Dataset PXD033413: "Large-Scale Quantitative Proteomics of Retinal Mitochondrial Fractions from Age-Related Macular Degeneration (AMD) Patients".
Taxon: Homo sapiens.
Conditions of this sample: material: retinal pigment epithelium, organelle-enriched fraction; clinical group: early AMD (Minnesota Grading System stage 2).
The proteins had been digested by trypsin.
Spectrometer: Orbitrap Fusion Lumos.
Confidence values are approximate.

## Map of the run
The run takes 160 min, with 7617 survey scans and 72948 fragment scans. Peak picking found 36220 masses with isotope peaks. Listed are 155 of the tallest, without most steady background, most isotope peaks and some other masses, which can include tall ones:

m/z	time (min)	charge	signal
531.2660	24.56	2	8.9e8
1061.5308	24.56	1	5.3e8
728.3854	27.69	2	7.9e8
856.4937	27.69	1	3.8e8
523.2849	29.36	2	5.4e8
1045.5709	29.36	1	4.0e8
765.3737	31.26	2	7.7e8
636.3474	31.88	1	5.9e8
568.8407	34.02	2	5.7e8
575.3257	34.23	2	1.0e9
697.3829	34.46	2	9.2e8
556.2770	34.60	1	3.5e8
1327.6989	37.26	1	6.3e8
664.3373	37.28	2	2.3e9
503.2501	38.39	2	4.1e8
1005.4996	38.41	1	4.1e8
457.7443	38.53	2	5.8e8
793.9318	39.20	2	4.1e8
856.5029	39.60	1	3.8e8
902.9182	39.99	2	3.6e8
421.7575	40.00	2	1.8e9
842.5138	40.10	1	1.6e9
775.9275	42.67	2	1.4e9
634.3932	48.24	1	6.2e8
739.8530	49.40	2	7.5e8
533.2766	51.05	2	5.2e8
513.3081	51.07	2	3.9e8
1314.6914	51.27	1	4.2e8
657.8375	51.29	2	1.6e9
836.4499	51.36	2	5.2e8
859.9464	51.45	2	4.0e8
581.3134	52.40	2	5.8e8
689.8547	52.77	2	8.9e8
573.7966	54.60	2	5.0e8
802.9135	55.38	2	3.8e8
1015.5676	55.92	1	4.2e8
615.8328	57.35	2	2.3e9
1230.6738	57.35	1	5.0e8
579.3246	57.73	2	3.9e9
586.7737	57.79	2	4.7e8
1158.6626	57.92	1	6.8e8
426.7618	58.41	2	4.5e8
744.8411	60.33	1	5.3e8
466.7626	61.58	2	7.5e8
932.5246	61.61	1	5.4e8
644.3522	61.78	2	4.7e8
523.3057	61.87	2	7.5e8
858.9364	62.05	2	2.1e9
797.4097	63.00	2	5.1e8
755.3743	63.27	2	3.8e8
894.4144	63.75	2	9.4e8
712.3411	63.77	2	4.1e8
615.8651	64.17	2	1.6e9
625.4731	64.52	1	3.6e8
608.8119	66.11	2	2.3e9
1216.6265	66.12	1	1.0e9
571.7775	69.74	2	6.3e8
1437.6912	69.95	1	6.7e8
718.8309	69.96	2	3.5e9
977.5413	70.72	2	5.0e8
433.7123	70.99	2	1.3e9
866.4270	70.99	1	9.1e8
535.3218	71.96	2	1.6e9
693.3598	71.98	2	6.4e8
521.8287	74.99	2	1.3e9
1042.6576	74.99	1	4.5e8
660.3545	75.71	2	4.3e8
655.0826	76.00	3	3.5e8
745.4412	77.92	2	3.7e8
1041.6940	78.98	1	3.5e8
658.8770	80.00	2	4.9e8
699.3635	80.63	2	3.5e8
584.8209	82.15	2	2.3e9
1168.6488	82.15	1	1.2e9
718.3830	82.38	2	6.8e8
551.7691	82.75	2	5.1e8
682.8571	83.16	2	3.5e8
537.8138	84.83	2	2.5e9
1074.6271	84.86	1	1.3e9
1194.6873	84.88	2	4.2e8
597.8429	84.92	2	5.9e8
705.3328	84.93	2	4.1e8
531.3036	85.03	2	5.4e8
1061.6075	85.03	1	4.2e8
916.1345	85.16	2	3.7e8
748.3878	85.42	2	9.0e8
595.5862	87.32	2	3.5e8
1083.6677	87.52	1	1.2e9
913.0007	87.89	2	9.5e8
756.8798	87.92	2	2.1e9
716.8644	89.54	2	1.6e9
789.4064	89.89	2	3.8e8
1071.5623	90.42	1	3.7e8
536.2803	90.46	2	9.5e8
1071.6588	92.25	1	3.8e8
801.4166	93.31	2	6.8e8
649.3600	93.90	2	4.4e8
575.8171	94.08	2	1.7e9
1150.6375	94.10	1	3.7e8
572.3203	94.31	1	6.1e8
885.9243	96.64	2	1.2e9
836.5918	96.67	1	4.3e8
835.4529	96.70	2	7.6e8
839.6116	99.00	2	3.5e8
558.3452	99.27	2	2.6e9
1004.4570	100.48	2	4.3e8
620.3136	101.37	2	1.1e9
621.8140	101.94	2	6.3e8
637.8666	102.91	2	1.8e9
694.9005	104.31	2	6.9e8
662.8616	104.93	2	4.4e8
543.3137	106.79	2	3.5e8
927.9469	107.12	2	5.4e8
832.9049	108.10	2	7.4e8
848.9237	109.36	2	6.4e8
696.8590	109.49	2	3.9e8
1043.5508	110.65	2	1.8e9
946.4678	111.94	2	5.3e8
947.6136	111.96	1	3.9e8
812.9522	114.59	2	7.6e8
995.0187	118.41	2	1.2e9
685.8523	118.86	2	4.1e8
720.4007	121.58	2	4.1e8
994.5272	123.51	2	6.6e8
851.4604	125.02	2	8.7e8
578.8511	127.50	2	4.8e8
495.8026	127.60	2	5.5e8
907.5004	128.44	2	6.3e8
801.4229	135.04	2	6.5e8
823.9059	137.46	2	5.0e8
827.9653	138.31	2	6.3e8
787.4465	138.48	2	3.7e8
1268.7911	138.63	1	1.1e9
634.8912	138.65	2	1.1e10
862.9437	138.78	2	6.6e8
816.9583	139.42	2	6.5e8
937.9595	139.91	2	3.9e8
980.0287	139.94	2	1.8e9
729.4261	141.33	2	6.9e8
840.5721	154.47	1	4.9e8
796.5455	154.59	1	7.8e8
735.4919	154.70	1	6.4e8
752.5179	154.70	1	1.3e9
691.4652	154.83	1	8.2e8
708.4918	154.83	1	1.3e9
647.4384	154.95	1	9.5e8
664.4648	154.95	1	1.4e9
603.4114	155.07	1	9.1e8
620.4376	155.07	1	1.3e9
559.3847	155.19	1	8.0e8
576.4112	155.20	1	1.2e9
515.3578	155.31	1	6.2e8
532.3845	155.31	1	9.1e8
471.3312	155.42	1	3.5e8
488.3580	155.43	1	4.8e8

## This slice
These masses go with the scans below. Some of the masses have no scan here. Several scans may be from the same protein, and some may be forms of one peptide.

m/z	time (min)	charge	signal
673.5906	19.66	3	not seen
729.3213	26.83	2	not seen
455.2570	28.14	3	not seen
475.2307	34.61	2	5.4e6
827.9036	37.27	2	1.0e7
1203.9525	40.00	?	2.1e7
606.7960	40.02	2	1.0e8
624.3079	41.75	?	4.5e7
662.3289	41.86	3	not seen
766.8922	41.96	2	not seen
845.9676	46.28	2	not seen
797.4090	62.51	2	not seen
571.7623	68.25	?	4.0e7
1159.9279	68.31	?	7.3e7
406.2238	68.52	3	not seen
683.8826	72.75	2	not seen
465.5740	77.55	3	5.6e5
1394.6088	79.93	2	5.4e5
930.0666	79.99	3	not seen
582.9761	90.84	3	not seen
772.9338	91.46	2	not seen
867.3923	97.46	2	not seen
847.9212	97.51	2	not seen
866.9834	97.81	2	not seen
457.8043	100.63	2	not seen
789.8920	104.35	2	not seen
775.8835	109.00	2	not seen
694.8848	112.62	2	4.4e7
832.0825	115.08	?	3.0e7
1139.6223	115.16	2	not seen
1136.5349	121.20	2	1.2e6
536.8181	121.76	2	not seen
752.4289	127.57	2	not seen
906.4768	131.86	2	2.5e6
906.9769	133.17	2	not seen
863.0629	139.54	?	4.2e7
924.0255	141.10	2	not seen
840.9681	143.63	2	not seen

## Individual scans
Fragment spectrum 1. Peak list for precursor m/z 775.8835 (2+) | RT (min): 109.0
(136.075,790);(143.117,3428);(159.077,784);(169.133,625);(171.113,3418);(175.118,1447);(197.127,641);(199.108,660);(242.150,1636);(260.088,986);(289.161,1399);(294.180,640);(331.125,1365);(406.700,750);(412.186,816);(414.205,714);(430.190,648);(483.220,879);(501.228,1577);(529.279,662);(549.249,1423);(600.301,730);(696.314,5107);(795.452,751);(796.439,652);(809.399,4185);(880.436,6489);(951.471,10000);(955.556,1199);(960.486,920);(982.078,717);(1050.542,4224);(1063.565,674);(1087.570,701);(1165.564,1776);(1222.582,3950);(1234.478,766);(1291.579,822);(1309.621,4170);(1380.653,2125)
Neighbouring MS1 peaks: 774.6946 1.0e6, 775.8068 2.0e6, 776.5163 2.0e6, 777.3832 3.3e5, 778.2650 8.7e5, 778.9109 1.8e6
Suggested sequence: GLASGDVAAIFMENR
How sure: secure, 99%
Explained peaks: a2 143.12, int(AS) 159.08, b2 171.11, y1 175.12, b3 242.15, int(SGD) 260.09, y2 289.16, int(ASGD) 331.13, b6-H2O 483.22, b6 501.23, y4 549.25, b7 600.30, y5 696.31, y6 809.40, y7 880.44, y8 951.47, y9 1050.54, y10 1165.56, y11 1222.58, y12 1309.62, y13 1380.65

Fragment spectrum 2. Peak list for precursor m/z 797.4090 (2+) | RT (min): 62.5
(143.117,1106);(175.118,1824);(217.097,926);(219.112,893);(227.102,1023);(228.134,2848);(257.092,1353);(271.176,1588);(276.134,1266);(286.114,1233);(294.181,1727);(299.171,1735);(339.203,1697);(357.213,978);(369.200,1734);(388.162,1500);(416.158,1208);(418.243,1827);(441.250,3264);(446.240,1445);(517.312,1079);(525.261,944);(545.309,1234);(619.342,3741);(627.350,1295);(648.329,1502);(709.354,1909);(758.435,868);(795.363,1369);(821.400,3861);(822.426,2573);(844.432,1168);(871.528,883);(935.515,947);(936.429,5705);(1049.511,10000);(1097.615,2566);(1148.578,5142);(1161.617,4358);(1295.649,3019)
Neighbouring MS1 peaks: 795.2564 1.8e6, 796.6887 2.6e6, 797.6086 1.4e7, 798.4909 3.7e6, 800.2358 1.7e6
Suggested sequence: GLGAFVIDSDHLGHR
How sure: secure, 99%
Explained peaks: a2 143.12, y1 175.12, int(AF) 219.11, b3 228.13, a4 271.18, int(GAF) 276.13, b4 299.17, y3 369.20, a5 418.24, b5 446.24, a6 517.31, y9++ 525.26, b6 545.31, y5 619.34, y11++ 648.33, y7 821.40, y8 936.43, y9 1049.51, y10 1148.58, y11 1295.65

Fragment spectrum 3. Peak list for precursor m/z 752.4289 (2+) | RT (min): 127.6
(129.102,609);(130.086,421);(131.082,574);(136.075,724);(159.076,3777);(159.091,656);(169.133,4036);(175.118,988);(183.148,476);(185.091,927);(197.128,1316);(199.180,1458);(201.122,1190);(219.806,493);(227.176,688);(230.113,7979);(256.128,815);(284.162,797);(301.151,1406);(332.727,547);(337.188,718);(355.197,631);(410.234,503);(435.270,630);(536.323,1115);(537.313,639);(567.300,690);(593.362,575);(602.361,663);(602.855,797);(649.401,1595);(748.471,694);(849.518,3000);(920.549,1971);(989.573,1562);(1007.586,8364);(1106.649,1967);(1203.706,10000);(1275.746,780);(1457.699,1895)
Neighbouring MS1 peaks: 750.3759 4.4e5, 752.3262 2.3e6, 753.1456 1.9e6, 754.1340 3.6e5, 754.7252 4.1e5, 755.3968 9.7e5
Suggested sequence: TGAAPVSATVLTFLR
How sure: secure, 99%
Explained peaks: a2 131.08, b2 159.08, int(PV-CO) 169.13, y1 175.12, int(PV) 197.13, int(TV) 201.12, b3 230.11, int(PVS) 284.16, b4 301.15, int(APVS) 355.20, y3 435.27, y4 536.32, y11++ 602.36, y5 649.40, y6 748.47, y7 849.52, y8 920.55, y9-H2O 989.57, y9 1007.59, y10 1106.65, y11 1203.71

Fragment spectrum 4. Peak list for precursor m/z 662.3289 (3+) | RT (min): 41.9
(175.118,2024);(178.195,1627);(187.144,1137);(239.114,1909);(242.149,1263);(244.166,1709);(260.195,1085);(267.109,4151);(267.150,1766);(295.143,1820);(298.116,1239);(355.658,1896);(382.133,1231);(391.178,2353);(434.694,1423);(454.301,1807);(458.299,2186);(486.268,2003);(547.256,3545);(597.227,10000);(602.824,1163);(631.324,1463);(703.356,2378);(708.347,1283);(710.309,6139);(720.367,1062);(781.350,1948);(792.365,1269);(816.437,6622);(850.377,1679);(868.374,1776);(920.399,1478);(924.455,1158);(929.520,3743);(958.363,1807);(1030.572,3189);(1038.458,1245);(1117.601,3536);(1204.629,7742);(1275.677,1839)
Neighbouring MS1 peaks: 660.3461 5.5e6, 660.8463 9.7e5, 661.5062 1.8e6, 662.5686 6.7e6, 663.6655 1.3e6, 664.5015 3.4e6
Suggested sequence: HEDTNLASSTIIRPGMDK
How sure: secure, 99%
Explained peaks: a2 239.11, b2 267.11, b6++ 355.66, b3 382.13, b7++ 391.18, b8++ 434.69, y5 547.26, b5 597.23, y11++ 602.82, y6 703.36, b6 710.31, b7 781.35, y7 816.44, b8-H2O 850.38, b8 868.37, y17++ 924.46, y8 929.52, y9 1030.57, b10-H2O 1038.46, y10 1117.60, y11 1204.63, y12 1275.68

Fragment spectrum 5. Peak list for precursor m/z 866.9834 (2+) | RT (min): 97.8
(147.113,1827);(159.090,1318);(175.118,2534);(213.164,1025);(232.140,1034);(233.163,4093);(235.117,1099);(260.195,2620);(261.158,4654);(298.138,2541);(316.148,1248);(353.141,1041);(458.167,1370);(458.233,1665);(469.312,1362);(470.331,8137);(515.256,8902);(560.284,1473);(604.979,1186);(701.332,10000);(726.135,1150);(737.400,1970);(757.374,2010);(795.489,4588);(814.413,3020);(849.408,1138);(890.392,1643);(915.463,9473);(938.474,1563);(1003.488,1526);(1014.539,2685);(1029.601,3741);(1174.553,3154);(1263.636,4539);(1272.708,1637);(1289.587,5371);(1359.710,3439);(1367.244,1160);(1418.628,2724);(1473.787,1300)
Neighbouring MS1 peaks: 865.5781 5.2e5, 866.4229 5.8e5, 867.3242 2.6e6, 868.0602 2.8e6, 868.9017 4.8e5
Suggested sequence: FLISDQPHPIDPLLK
How sure: secure, 99%
Explained peaks: y1 147.11, a2 233.16, y2 260.20, b2 261.16, y4 470.33, int(PHPID) 560.28, b13++ 737.40, y7 795.49, b8 938.47, y9 1029.60, b11 1263.64, y11 1272.71, y12 1359.71, b13 1473.79
Probably mixed in: DSLEDC(cam)VTIWGPEGR (2+), giving y1 175.12, y2 232.14, b3 316.15, y4 458.23, y5 515.26, y6 701.33, y7 814.41, y8 915.46, y9 1014.54, y11 1289.59, y12 1418.63

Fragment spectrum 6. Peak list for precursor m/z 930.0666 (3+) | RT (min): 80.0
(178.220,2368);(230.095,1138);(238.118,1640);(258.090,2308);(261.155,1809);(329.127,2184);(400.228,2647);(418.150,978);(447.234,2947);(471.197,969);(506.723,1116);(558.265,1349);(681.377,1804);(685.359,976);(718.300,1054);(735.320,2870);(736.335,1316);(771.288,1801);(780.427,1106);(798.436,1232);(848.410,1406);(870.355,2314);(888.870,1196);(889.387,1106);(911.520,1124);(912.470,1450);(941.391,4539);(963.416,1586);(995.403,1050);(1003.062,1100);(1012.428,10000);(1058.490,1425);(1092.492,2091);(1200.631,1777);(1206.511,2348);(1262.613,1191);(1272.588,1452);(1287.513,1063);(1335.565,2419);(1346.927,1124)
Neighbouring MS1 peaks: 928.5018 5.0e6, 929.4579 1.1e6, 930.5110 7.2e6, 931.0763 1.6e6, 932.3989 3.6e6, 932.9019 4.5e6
Suggested sequence: C(cam)WAHSEVAAPC(cam)ALENEDIC(cam)QWNK
How sure: secure, 99%
Explained peaks: int(PC(cam)-CO) 230.10, int(PC(cam)) 258.09, y2 261.16, int(APC(cam)) 329.13, b3 418.15, y3 447.23, b8++ 471.20, b9++ 506.72, y4-NH3 558.27, y5-NH3 718.30, y5 735.32, b6 771.29, y6 848.41, b7 870.36, y14++ 888.87, b8 941.39, y7 963.42, b9 1012.43, y8 1092.49, y9 1206.51, y10 1335.57

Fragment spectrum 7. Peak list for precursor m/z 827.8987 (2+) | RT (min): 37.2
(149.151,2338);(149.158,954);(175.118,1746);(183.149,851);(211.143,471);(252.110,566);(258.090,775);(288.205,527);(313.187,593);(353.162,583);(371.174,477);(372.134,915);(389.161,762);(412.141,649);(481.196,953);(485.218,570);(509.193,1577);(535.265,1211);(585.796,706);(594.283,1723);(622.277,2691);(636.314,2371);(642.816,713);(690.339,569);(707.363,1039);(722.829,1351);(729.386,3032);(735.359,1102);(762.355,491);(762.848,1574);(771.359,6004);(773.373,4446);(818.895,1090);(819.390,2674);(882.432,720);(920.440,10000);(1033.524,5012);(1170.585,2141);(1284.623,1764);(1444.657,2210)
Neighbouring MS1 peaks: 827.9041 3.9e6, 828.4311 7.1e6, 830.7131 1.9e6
Suggested sequence: LPC(cam)NHIFHTSC(cam)LR
How sure: secure, 99%
Explained peaks: y1 175.12, a2 183.15, b2 211.14, int(NH) 252.11, int(PC(cam)) 258.09, y2 288.21, b3-H2O 353.16, b3 371.17, int(PC(cam)N) 372.13, int(C(cam)NH) 412.14, b4 485.22, int(PC(cam)NH) 509.19, y4 535.27, y9++ 585.80, a5 594.28, b5 622.28, y5 636.31, y10++ 642.82, a6 707.36, y11++ 722.83, b6 735.36, y12-H2O++ 762.36, y12-NH3++ 762.85, y12++ 771.36, y6 773.37, precursor-H2O++ 818.90, precursor-NH3++ 819.39, b7 882.43, y7 920.44, y8 1033.52, y9 1170.59, y10 1284.62, y11 1444.66

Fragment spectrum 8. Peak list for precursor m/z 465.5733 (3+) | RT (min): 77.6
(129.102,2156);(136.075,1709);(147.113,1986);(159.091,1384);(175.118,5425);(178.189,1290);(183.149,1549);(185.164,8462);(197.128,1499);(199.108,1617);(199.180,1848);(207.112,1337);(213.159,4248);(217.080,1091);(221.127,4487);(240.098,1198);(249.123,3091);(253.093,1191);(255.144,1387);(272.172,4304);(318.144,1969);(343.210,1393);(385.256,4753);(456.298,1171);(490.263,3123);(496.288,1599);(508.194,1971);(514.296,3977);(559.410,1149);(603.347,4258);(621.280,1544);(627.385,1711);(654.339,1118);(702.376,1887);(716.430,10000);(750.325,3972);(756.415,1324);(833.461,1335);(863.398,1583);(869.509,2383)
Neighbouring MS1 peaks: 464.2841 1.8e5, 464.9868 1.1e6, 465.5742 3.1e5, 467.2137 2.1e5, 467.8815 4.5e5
Suggested sequence: EQMHLELELPR
How sure: secure, 99%
Explained peaks: y1 175.12, b2-H2O 240.10, y2-NH3 255.14, y2 272.17, y3 385.26, y4-H2O 496.29, b4-H2O 508.19, y4 514.30, b5-H2O 621.28, y5 627.39, b6-H2O 750.33, y6 756.42, b7-H2O 863.40, y7 869.51

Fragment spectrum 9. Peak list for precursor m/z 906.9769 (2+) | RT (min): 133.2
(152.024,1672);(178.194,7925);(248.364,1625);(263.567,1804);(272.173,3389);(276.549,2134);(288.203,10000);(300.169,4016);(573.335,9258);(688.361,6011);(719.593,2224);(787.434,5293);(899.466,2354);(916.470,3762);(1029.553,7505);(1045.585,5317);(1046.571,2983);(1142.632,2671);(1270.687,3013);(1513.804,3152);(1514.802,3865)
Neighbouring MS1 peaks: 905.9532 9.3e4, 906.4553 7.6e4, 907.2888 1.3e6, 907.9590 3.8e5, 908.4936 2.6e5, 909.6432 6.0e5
Suggested sequence: LWAGDQILEVN(deam)GIDLR
How sure: secure, 99%
Explained peaks: a2 272.17, y2 288.20, b2 300.17, y5 573.34, y6 688.36, y7 787.43, y8 916.47, y9 1029.55, y10 1142.63, y11 1270.69, y14 1513.80, y14 isotope 1514.80

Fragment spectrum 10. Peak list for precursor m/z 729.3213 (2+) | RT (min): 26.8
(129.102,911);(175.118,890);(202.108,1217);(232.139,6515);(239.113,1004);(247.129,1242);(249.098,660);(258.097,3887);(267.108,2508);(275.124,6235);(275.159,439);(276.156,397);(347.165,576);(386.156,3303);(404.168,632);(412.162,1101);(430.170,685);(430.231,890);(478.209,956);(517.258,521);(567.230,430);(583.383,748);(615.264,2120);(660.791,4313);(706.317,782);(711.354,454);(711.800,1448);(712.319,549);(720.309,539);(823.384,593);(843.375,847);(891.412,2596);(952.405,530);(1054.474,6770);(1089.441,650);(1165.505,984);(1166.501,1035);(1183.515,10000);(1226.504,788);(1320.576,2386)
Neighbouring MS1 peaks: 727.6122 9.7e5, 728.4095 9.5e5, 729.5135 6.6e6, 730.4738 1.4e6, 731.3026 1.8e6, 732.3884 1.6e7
Suggested sequence: HHEYYLHMDGR
How sure: secure, 99%
Explained peaks: y1 175.12, y2 232.14, int(HE-CO) 239.11, a2 247.13, int(HE-H2O) 249.10, int(HE) 267.11, b2 275.12, y3 347.17, b3-H2O 386.16, b3 404.17, int(HEY-H2O) 412.16, int(HEY) 430.17, y4 478.21, b4 567.23, y5 615.26, y10++ 660.79, precursor-H2O++ 720.31, b6 843.38, y7 891.41, y8 1054.47, y9-H2O 1165.51, y9-NH3 1166.50, y9 1183.52, b9 1226.50, y10 1320.58

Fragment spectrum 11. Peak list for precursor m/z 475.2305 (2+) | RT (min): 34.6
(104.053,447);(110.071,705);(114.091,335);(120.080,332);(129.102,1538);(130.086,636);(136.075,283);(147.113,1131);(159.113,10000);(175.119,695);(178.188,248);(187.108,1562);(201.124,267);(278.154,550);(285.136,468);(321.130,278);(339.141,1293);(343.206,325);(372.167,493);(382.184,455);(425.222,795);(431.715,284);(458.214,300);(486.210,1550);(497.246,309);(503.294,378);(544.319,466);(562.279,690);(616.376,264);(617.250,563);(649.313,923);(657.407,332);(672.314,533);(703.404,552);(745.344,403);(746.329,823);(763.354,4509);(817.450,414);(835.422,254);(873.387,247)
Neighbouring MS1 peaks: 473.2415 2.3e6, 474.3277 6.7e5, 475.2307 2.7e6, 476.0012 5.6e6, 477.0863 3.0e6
Suggested sequence: SVNSHFMK
How sure: secure, 99%
Explained peaks: imm M 104.05, imm H 110.07, imm F 120.08, y1-H2O 129.10, y1-NH3 130.09, y1 147.11, a2 159.11, b2 187.11, y2 278.15, int(HF) 285.14, int(NSH-H2O) 321.13, int(NSH) 339.14, int(SHF) 372.17, y6++ 382.18, y3 425.22, y7++ 431.72, int(NSHF) 486.21, y4 562.28, y5 649.31, b6 672.31, y6-H2O 745.34, y6-NH3 746.33, y6 763.35

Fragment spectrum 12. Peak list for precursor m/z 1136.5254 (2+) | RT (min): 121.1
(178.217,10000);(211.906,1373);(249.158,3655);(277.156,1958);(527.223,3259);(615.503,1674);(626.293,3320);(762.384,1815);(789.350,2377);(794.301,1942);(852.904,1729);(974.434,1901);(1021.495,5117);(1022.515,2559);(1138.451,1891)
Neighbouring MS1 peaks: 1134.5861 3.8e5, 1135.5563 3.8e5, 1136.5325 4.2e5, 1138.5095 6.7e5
Suggested sequence: IYGSEEDLC(cam)ALPYHEVYTI
How sure: uncertain, 60%
Explained peaks: a2 249.16, b2 277.16, int(PYHE) 527.22, int(PYHEV) 626.29, y14-H2O++ 852.90, y8 1021.50, b10 1138.45

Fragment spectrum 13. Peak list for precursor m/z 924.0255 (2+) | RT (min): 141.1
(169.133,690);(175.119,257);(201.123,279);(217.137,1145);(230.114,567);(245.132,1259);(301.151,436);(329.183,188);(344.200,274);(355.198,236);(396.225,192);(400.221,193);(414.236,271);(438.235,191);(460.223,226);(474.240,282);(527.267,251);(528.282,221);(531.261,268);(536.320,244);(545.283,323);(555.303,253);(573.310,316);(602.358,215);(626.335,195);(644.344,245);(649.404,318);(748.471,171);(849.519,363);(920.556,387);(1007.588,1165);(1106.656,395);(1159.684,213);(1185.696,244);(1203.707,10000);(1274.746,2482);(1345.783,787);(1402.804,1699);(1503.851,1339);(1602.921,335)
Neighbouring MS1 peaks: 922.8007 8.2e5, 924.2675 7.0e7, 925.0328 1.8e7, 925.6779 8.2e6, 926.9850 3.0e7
Against scan 3, the neutral mass is about 343.19 Da heavier. Shared peaks include scan 3's y5, y6, y7, y8, y9, y10, y11 and y11++. Shifted by that mass: scan 3's b3 to 573.31 (b6 here), b4 to 644.34 (b7 here).
Suggested sequence: LMVTGAAPVSATVLTFLR
How sure: secure, 99%
Explained peaks: y1 175.12, int(VT) 201.12, a2 217.14, int(TGA) 230.11, b2 245.13, int(TGAA) 301.15, int(VTGA) 329.18, b3 344.20, int(APVS) 355.20, y4 536.32, b6 573.31, y11++ 602.36, b7-H2O 626.34, b7 644.34, y5 649.40, y6 748.47, y7 849.52, y8 920.56, y9 1007.59, y10 1106.66, y11-H2O 1185.70, y11 1203.71, y12 1274.75, y13 1345.78, y14 1402.80, y15 1503.85, y16 1602.92

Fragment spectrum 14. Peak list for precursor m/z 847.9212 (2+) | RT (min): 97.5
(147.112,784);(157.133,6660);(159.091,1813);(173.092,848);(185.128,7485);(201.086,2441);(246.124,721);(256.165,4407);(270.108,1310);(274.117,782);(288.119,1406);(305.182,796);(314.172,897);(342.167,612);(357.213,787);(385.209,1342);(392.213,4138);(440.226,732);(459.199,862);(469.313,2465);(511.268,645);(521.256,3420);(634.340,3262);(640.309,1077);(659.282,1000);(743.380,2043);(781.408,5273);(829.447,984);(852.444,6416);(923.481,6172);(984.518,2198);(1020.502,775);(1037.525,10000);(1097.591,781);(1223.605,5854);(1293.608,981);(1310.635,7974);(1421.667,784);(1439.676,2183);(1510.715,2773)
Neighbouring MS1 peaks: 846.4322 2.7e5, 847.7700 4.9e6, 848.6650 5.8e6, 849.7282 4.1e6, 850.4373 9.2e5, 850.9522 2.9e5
Suggested sequence: ALAESWNAAFLESSAK
How sure: secure, 99%
Explained peaks: y1 147.11, a2 157.13, imm W 159.09, int(AE-CO) 173.09, b2 185.13, int(AE) 201.09, int(SW-CO) 246.12, b3 256.17, int(AES-H2O) 270.11, int(SW) 274.12, int(AES) 288.12, y3 305.18, int(LAE) 314.17, a4 357.21, b4 385.21, y4 392.21, int(SWNA) 459.20, y5 521.26, y6 634.34, b6-H2O 640.31, y7 781.41, y8 852.44, y9 923.48, y10-NH3 1020.50, y10 1037.53, y11 1223.61, y12-NH3 1293.61, y12 1310.64, y13-H2O 1421.67, y13 1439.68, y14 1510.72

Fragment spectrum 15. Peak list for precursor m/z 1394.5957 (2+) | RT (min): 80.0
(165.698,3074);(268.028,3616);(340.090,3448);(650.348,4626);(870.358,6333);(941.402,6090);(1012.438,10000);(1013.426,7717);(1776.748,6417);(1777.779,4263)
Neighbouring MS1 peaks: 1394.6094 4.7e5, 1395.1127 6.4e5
The same neutral mass as scan 6, in a different charge state and at about the same time. The peaks in common include that scan's b7, b8 and b9.
Suggested sequence: C(cam)WAHSEVAAPC(cam)ALENEDIC(cam)QWNK
How sure: uncertain, 60%
Explained peaks: b7 870.36, b8 941.40, b9 1012.44, y14 1776.75

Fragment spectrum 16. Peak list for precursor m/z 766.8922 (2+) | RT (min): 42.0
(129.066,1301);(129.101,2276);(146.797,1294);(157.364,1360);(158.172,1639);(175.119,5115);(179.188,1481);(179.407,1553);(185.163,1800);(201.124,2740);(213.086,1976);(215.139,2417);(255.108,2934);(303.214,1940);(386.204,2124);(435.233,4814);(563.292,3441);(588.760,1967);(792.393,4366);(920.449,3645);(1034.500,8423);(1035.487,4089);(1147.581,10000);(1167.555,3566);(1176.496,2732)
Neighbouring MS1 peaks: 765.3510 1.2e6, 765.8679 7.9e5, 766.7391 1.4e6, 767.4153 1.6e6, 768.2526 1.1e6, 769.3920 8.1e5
Suggested sequence: ANSLLNQTQQPYR
How sure: secure, 99%
Explained peaks: y1 175.12, int(SL) 201.12, b3-H2O 255.11, b4 386.20, y3 435.23, y4 563.29, y6 792.39, y7 920.45, y8 1034.50, y9 1147.58

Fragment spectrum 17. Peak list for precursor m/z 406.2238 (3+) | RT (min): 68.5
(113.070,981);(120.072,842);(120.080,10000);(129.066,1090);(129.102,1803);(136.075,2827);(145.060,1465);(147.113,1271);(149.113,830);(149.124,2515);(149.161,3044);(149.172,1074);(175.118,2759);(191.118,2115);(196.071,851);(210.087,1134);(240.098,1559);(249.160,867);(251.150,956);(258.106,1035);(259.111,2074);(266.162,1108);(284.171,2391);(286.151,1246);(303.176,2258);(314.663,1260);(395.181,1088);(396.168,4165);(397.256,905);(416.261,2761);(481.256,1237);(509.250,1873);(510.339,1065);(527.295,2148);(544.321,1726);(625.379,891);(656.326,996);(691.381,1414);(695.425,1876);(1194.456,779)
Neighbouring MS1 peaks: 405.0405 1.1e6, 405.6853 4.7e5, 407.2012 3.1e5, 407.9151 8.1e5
Suggested sequence: QFHLFQLQR
How sure: secure, 99%
Explained peaks: imm F 120.08, y1 175.12, int(HL) 251.15, b2-NH3 259.11, y2-NH3 286.15, y2 303.18, b3-H2O 395.18, b3-NH3 396.17, y3 416.26, b4-NH3 509.25, y4-NH3 527.30, y4 544.32, b5-NH3 656.33, y5 691.38

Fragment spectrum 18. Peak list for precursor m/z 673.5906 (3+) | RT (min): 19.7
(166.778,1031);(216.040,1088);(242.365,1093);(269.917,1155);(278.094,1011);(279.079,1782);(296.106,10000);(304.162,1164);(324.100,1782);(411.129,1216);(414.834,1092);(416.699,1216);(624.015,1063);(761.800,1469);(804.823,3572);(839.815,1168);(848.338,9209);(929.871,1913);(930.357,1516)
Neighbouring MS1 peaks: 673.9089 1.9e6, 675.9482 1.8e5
Suggested sequence: C(cam)YSSENEDSDQDREER
How sure: probable, 90%
Explained peaks: a2 296.11, y2 304.16, b2 324.10, b3 411.13, y6++ 416.70, y13++ 804.82, y14++ 848.34, y15++ 929.87

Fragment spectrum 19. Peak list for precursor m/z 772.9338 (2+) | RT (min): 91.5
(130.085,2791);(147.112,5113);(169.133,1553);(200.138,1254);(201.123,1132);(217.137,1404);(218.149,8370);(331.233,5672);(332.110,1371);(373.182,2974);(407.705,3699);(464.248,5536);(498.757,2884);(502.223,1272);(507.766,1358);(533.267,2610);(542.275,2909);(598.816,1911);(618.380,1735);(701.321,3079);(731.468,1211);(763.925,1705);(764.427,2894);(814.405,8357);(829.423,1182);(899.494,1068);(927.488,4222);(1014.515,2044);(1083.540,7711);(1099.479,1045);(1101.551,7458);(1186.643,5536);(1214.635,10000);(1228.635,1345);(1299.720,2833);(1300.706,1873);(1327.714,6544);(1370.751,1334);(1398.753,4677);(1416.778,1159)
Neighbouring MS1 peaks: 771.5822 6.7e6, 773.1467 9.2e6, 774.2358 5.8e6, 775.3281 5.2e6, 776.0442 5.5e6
Suggested sequence: RTDEQALLSSILAK
How sure: secure, 99%
Explained peaks: y1-NH3 130.09, y1 147.11, y2-H2O 200.14, y2-NH3 201.12, y2 218.15, y3 331.23, b3 373.18, b7++ 407.71, b8++ 464.25, b9-H2O++ 498.76, b4 502.22, b9++ 507.77, b10-H2O++ 542.28, b11-H2O++ 598.82, y6 618.38, b6 701.32, y7 731.47, precursor-H2O++ 763.93, precursor-NH3++ 764.43, b7 814.41, a8 899.49, b8 927.49, b9 1014.52, b10-H2O 1083.54, b10 1101.55, a11 1186.64, b11 1214.64, a12 1299.72, b12 1327.71, y13-H2O 1370.75, b13 1398.75

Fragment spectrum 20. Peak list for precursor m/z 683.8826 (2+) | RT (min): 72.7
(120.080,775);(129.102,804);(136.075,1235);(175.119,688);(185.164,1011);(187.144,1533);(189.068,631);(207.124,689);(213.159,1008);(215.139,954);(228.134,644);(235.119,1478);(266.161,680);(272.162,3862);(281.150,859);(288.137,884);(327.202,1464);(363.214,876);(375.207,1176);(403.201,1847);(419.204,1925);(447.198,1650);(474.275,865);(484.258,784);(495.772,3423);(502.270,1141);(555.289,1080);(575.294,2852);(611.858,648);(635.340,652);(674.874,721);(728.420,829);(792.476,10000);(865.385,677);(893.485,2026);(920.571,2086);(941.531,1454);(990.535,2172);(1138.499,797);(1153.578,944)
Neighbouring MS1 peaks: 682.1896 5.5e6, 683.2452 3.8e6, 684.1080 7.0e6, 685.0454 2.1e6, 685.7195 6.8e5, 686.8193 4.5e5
Suggested sequence: Q(-nh3)TPHKPFLLFR
How sure: outside chance, 30%
Explained peaks: imm F 120.08, y1 175.12, int(PHK) 363.21, a4 419.20, b4 447.20, b5 575.29, precursor-H2O++ 674.87, y6 792.48, y7 920.57

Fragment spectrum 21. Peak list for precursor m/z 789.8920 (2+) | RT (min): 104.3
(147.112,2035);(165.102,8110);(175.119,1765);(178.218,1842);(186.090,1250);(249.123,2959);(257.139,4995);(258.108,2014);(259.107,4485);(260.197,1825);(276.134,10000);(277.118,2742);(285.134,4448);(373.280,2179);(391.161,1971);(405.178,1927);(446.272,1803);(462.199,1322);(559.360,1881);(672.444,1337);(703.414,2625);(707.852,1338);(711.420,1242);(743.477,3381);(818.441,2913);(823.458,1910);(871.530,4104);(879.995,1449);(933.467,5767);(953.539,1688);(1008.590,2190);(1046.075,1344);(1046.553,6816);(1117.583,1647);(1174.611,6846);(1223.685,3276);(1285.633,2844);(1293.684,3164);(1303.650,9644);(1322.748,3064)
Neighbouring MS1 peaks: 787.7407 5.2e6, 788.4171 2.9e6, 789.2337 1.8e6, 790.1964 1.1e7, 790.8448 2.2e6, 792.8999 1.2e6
Suggested sequence: FQEGALDDSGWLIK
How sure: secure, 99%
Explained peaks: y1 147.11, int(QE) 258.11, b2-NH3 259.11, y2 260.20, b2 276.13, y3 373.28, b3 405.18, b4 462.20, y4 559.36, y6 703.41, y13-NH3++ 707.85, y7 818.44, y8 933.47, y9 1046.55, y10 1117.58, y11 1174.61, y12-H2O 1285.63, y12 1303.65

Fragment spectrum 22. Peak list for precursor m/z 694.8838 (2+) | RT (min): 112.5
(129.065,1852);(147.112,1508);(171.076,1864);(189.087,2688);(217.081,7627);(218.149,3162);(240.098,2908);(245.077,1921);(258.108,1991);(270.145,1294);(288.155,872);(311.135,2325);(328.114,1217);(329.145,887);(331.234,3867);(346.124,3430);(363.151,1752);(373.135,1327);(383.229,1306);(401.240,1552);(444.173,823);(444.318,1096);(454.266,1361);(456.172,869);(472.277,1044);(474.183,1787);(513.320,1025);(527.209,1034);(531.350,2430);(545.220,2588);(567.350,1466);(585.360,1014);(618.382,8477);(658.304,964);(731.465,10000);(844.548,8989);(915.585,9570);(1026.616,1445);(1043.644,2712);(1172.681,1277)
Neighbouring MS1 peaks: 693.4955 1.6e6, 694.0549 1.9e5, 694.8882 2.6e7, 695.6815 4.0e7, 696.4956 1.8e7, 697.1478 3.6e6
Relative to scan 19, the neutral mass is about 156.10 Da lighter. Recurring here: that scan's y1, y2, y3, y6 and y7. Shifted by that mass: that scan's b3 to 217.08 (b2 here), b4 to 346.12 (b3 here), b6 to 545.22 (b5 here), b7 to 658.30 (b6 here).
Suggested sequence: TDEQALLSSILAK
How sure: secure, 99%
Explained peaks: y1 147.11, a2 189.09, b2 217.08, y2 218.15, int(EQ-H2O) 240.10, int(DE) 245.08, int(EQ) 258.11, int(LSS-H2O) 270.15, int(LSS) 288.16, int(EQA-H2O) 311.14, b3-H2O 328.11, int(EQA) 329.15, y3 331.23, b3 346.12, int(DEQ) 373.14, int(LLSS) 401.24, int(DEQA) 444.17, y4 444.32, b4-H2O 456.17, b4 474.18, y10-H2O++ 513.32, b5-H2O 527.21, y5 531.35, b5 545.22, y6 618.38, b6 658.30, y7 731.47, y8 844.55, y9 915.59, y10-NH3 1026.62, y10 1043.64, y11 1172.68

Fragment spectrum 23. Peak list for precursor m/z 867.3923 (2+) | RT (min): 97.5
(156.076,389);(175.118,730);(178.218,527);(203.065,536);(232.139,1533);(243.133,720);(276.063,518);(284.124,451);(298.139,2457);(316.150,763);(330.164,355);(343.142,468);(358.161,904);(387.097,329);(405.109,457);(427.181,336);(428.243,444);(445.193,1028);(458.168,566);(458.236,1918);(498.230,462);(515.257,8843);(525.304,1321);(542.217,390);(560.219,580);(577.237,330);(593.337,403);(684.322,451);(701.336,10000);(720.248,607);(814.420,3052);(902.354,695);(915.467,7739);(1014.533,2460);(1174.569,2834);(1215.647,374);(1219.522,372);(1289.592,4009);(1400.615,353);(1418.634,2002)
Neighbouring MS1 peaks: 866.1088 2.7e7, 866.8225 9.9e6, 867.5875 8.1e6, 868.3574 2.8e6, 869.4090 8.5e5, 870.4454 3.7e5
Suggested sequence: DSLEDC(cam)VTIWGPEGR
How sure: secure, 99%
Explained peaks: y1 175.12, b2 203.07, y2 232.14, int(LE) 243.13, int(DC(cam)) 276.06, int(GPE) 284.12, b3-H2O 298.14, b3 316.15, int(SLE) 330.16, int(LED) 358.16, int(EDC(cam)-H2O) 387.10, int(EDC(cam)) 405.11, b4-H2O 427.18, b4 445.19, y4 458.24, y5-NH3 498.23, y5 515.26, b5 560.22, y6 701.34, b6 720.25, y7 814.42, b8-H2O 902.35, y8 915.47, y9 1014.53, y10 1174.57, b10 1219.52, y11 1289.59, y12-H2O 1400.62, y12 1418.63

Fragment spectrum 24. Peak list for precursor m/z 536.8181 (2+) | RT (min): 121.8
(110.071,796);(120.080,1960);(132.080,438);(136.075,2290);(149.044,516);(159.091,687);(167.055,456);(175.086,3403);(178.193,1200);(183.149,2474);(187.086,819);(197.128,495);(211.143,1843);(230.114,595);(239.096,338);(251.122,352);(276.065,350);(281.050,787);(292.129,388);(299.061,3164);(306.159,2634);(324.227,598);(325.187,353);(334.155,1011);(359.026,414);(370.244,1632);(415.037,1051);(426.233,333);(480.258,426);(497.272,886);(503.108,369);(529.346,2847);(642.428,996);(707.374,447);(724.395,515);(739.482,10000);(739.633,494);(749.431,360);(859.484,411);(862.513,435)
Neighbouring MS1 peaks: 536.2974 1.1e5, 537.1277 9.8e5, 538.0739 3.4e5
Suggested sequence: FWPIIQIR
How sure: probable, 90%
Explained peaks: imm F 120.08, imm W 159.09, int(PI-CO) 183.15, int(PI) 211.14, a2 306.16, int(PII) 324.23, b2 334.16, y6++ 370.24, y4 529.35, y5 642.43, y6 739.48

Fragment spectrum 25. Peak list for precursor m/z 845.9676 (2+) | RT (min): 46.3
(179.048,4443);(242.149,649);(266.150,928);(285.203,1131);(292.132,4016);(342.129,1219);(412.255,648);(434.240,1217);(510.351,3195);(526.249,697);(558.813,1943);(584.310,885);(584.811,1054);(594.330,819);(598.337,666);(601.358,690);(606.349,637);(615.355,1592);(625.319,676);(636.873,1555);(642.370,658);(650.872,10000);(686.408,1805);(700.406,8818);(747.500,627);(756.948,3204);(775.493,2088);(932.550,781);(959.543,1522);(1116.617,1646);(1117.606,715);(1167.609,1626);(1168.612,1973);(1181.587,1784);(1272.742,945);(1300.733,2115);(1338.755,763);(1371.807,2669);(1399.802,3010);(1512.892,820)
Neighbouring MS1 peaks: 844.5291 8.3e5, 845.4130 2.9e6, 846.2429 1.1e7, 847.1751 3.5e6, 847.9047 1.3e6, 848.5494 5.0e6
Suggested sequence: RKPKPPAPEDLAVIC(cam)
How sure: secure, 99%
Explained peaks: y1 179.05, int(PPA) 266.15, b2 285.20, y2 292.13, int(PED) 342.13, b4 510.35, int(PEDLA) 526.25, b10++ 558.81, b11-H2O++ 606.35, b11++ 615.36, int(PEDLAV) 625.32, b12++ 650.87, b13++ 700.41, a7 747.50, b14++ 756.95, b7 775.49, b10 1116.62, y11 1181.59, a12 1272.74, b12 1300.73, a13 1371.81, b13 1399.80, b14 1512.89

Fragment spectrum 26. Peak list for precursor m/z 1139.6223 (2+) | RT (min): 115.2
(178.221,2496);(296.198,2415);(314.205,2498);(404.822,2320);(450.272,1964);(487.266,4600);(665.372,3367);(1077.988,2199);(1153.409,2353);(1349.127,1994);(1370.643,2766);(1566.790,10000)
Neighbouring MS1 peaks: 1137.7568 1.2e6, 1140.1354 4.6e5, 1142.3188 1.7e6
Suggested sequence: LISLLTAPVYEQAVDGGPGLHK
How sure: uncertain, 60%
Explained peaks: b3-H2O 296.20, b3 314.21, y7 665.37, y13 1370.64, y15 1566.79

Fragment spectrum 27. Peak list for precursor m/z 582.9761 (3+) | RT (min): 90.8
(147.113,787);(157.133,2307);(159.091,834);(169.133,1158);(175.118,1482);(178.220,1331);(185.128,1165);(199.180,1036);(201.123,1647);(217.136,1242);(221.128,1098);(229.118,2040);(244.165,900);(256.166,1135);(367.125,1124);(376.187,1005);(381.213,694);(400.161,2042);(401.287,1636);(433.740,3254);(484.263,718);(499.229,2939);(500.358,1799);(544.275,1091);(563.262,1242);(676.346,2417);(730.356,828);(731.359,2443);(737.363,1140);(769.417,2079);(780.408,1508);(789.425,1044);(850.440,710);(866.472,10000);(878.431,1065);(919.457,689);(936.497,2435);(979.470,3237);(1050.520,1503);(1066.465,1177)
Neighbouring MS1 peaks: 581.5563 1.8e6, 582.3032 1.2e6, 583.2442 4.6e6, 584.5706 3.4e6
Suggested sequence: FDHVPLATPN(-nh3)GDVLIR
How sure: favoured, 70%
Explained peaks: int(LA-CO) 157.13, y1 175.12, int(LA) 185.13, int(PN(-nh3)GD) 367.13, b3 400.16, y3 401.29, y8++ 433.74, y9++ 484.26, b4 499.23, y4 500.36, b14++ 730.36, y7 769.42, b7 780.41, y8 866.47

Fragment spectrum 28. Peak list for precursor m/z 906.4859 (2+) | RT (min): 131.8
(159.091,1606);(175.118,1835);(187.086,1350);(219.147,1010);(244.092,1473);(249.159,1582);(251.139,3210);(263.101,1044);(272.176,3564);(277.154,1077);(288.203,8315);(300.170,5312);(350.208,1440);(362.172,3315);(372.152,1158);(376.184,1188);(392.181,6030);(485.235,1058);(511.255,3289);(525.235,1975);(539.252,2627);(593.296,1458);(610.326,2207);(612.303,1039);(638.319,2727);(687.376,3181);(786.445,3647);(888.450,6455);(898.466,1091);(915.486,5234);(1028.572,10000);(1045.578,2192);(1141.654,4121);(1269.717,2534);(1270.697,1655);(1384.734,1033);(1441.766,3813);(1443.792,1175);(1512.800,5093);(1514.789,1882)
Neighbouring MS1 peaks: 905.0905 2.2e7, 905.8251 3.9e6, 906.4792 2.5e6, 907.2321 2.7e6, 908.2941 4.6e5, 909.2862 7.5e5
Against scan 9, the neutral mass is about 0.98 Da lighter. Shared peaks include scan 9's b2 and y2. Shifted by that mass: that scan's y6 to 687.38, y7 to 786.45, y8 to 915.49, y9 to 1028.57, y10 to 1141.65.
Suggested sequence: LWAGDQILEVNGIDLR
How sure: secure, 99%
Explained peaks: imm W 159.09, y1 175.12, int(DQ) 244.09, a2 272.18, y2 288.20, b2 300.17, int(AGDQ) 372.15, y6 687.38, y7 786.45, y8-NH3 898.47, y8 915.49, y9 1028.57, y10 1141.65, y11 1269.72, y12 1384.73, y13 1441.77, y14 1512.80

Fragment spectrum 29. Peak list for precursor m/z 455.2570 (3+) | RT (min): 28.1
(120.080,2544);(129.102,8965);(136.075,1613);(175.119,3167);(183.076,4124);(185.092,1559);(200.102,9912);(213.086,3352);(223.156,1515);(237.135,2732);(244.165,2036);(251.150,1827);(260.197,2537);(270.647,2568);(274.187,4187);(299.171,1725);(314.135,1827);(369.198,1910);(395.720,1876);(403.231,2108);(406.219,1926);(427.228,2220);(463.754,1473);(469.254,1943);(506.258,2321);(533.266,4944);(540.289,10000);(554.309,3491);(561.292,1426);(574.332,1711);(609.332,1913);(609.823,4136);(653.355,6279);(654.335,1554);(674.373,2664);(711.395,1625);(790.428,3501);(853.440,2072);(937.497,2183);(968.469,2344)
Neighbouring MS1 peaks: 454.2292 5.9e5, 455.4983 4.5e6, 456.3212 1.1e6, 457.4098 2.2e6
Suggested sequence: KQGIFHIHEVR
How sure: secure, 99%
Explained peaks: b2-H2O++ 120.08, y1 175.12, y4++ 270.65, y2 274.19, int(QGI) 299.17, y6++ 395.72, y3 403.23, y7++ 469.25, y4 540.29, y9++ 554.31, b5 574.33, y10-H2O++ 609.33, y10-NH3++ 609.82, b6 711.40, y6 790.43, y7 937.50

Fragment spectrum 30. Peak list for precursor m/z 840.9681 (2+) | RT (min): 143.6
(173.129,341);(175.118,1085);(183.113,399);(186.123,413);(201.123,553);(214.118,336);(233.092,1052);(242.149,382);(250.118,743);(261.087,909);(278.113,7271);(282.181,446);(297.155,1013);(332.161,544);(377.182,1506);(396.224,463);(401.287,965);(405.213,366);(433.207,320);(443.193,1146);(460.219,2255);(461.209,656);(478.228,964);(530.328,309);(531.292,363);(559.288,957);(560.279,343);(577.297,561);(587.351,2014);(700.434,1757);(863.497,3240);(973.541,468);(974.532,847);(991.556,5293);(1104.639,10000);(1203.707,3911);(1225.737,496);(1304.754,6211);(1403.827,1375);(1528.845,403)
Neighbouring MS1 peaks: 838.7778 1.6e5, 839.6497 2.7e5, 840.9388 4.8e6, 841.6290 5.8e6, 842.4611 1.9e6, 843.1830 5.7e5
Suggested sequence: YNVTVIQYIGELLR
How sure: secure, 99%
Explained peaks: int(VT-CO) 173.13, y1 175.12, int(VT-H2O) 183.11, int(NV-CO) 186.12, int(VT) 201.12, int(NV) 214.12, int(IQ) 242.15, a2 250.12, b2-NH3 261.09, b2 278.11, b3 377.18, y3 401.29, int(IQY) 405.21, b4-H2O 460.22, b4 478.23, y4 530.33, b5-H2O 559.29, b5 577.30, y5 587.35, y6 700.43, y7 863.50, y8-H2O 973.54, y8-NH3 974.53, y8 991.56, y9 1104.64, y10 1203.71, y11 1304.75, y12 1403.83

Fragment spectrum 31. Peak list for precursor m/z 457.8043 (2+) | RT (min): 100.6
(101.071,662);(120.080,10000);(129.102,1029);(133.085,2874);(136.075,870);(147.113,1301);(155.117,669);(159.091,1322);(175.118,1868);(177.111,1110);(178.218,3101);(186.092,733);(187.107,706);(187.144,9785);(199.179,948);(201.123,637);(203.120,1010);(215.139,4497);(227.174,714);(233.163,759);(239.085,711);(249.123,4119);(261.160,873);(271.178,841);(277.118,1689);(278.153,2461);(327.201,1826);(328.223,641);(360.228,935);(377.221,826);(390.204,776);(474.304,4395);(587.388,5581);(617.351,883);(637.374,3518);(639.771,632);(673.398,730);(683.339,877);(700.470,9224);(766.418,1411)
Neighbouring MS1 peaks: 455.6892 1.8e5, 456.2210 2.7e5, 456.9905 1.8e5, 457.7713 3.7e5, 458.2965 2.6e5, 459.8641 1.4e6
Suggested sequence: TLLLSVLR
How sure: secure, 99%
Explained peaks: y1 175.12, int(SV) 187.11, a2 187.14, int(LL-CO) 199.18, int(LS) 201.12, b2 215.14, int(LL) 227.17, y2-NH3 271.18, b3 328.22, y4 474.30, y5 587.39, y6 700.47
Probably mixed in: FELFVMK (2+), giving y1 147.11, b2 277.12, y2 278.15, y3 377.22, b3 390.20, y5 637.37, y6 766.42

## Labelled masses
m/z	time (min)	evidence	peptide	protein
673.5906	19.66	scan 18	C(cam)YSSENEDSDQDREER	LAMTOR1
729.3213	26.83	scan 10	HHEYYLHMDGR	ABCD3
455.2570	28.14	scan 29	KQGIFHIHEVR	ACOT9
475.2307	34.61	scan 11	SVNSHFMK	NDUFAB1
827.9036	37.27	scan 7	LPC(cam)NHIFHTSC(cam)LR	SYVN1
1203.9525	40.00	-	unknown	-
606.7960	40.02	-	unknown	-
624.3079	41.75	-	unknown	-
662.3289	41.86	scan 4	HEDTNLASSTIIRPGMDK	ARR3
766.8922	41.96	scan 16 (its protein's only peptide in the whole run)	ANSLLNQTQQPYR	PIBF1 (rests on one peptide)
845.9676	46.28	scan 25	RKPKPPAPEDLAVIC(cam)	ACSL1
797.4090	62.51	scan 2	GLGAFVIDSDHLGHR	COASY
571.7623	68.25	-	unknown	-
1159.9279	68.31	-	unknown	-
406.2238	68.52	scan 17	QFHLFQLQR	CUL9
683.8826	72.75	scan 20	Q(-nh3)TPHKPFLLFR (only a guess)	SLC27A2, if the peptide is right
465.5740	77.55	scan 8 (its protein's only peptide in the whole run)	EQMHLELELPR	PDE4B (rests on one peptide)
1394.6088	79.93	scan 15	C(cam)WAHSEVAAPC(cam)ALENEDIC(cam)QWNK (uncertain)	PIGX, if the peptide is right
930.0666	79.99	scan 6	C(cam)WAHSEVAAPC(cam)ALENEDIC(cam)QWNK	PIGX
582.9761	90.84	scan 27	FDHVPLATPN(-nh3)GDVLIR (uncertain)	ABCD3, if the peptide is right
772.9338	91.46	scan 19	RTDEQALLSSILAK	LAMTOR1
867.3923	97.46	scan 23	DSLEDC(cam)VTIWGPEGR	MRC2
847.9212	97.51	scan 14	ALAESWNAAFLESSAK	RHEB
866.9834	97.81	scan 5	FLISDQPHPIDPLLK	CAND2
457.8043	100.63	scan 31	TLLLSVLR	CUL9
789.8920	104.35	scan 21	FQEGALDDSGWLIK	PDE6B
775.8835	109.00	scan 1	GLASGDVAAIFMENR	SLC27A4
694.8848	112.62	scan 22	TDEQALLSSILAK	LAMTOR1
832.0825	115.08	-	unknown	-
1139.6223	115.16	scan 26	LISLLTAPVYEQAVDGGPGLHK (uncertain)	CAND2, if the peptide is right
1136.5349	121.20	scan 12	IYGSEEDLC(cam)ALPYHEVYTI (uncertain)	MRC2, if the peptide is right
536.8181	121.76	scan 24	FWPIIQIR	CUL9 (or a close relative)
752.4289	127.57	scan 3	TGAAPVSATVLTFLR	ACSL1
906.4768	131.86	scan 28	LWAGDQILEVNGIDLR	MPDZ
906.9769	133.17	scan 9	LWAGDQILEVN(deam)GIDLR	MPDZ
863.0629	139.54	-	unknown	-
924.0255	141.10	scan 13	LMVTGAAPVSATVLTFLR	ACSL1
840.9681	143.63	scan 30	YNVTVIQYIGELLR	SLC27A2

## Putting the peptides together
- Scans 3, 13 and 25: 3 peptides of Long-chain-fatty-acid--CoA ligase 1 (ACSL1, P33121). These scans cover residues 260-274 and 430-447 of its 698 residues.
- Scans 17, 24 and 31: 3 peptides of Cullin-9 (CUL9, Q8IWT3). These scans cover residues 1010-1017, 1270-1277 and 1646-1654 of its 2517 residues. 1 of the peptides could also come from a close relative.
- Scans 18, 19 and 22: 3 peptides of Ragulator complex protein LAMTOR1 (LAMTOR1, Q6IAA8). These scans cover residues 4-19 and 47-60 of its 161 residues.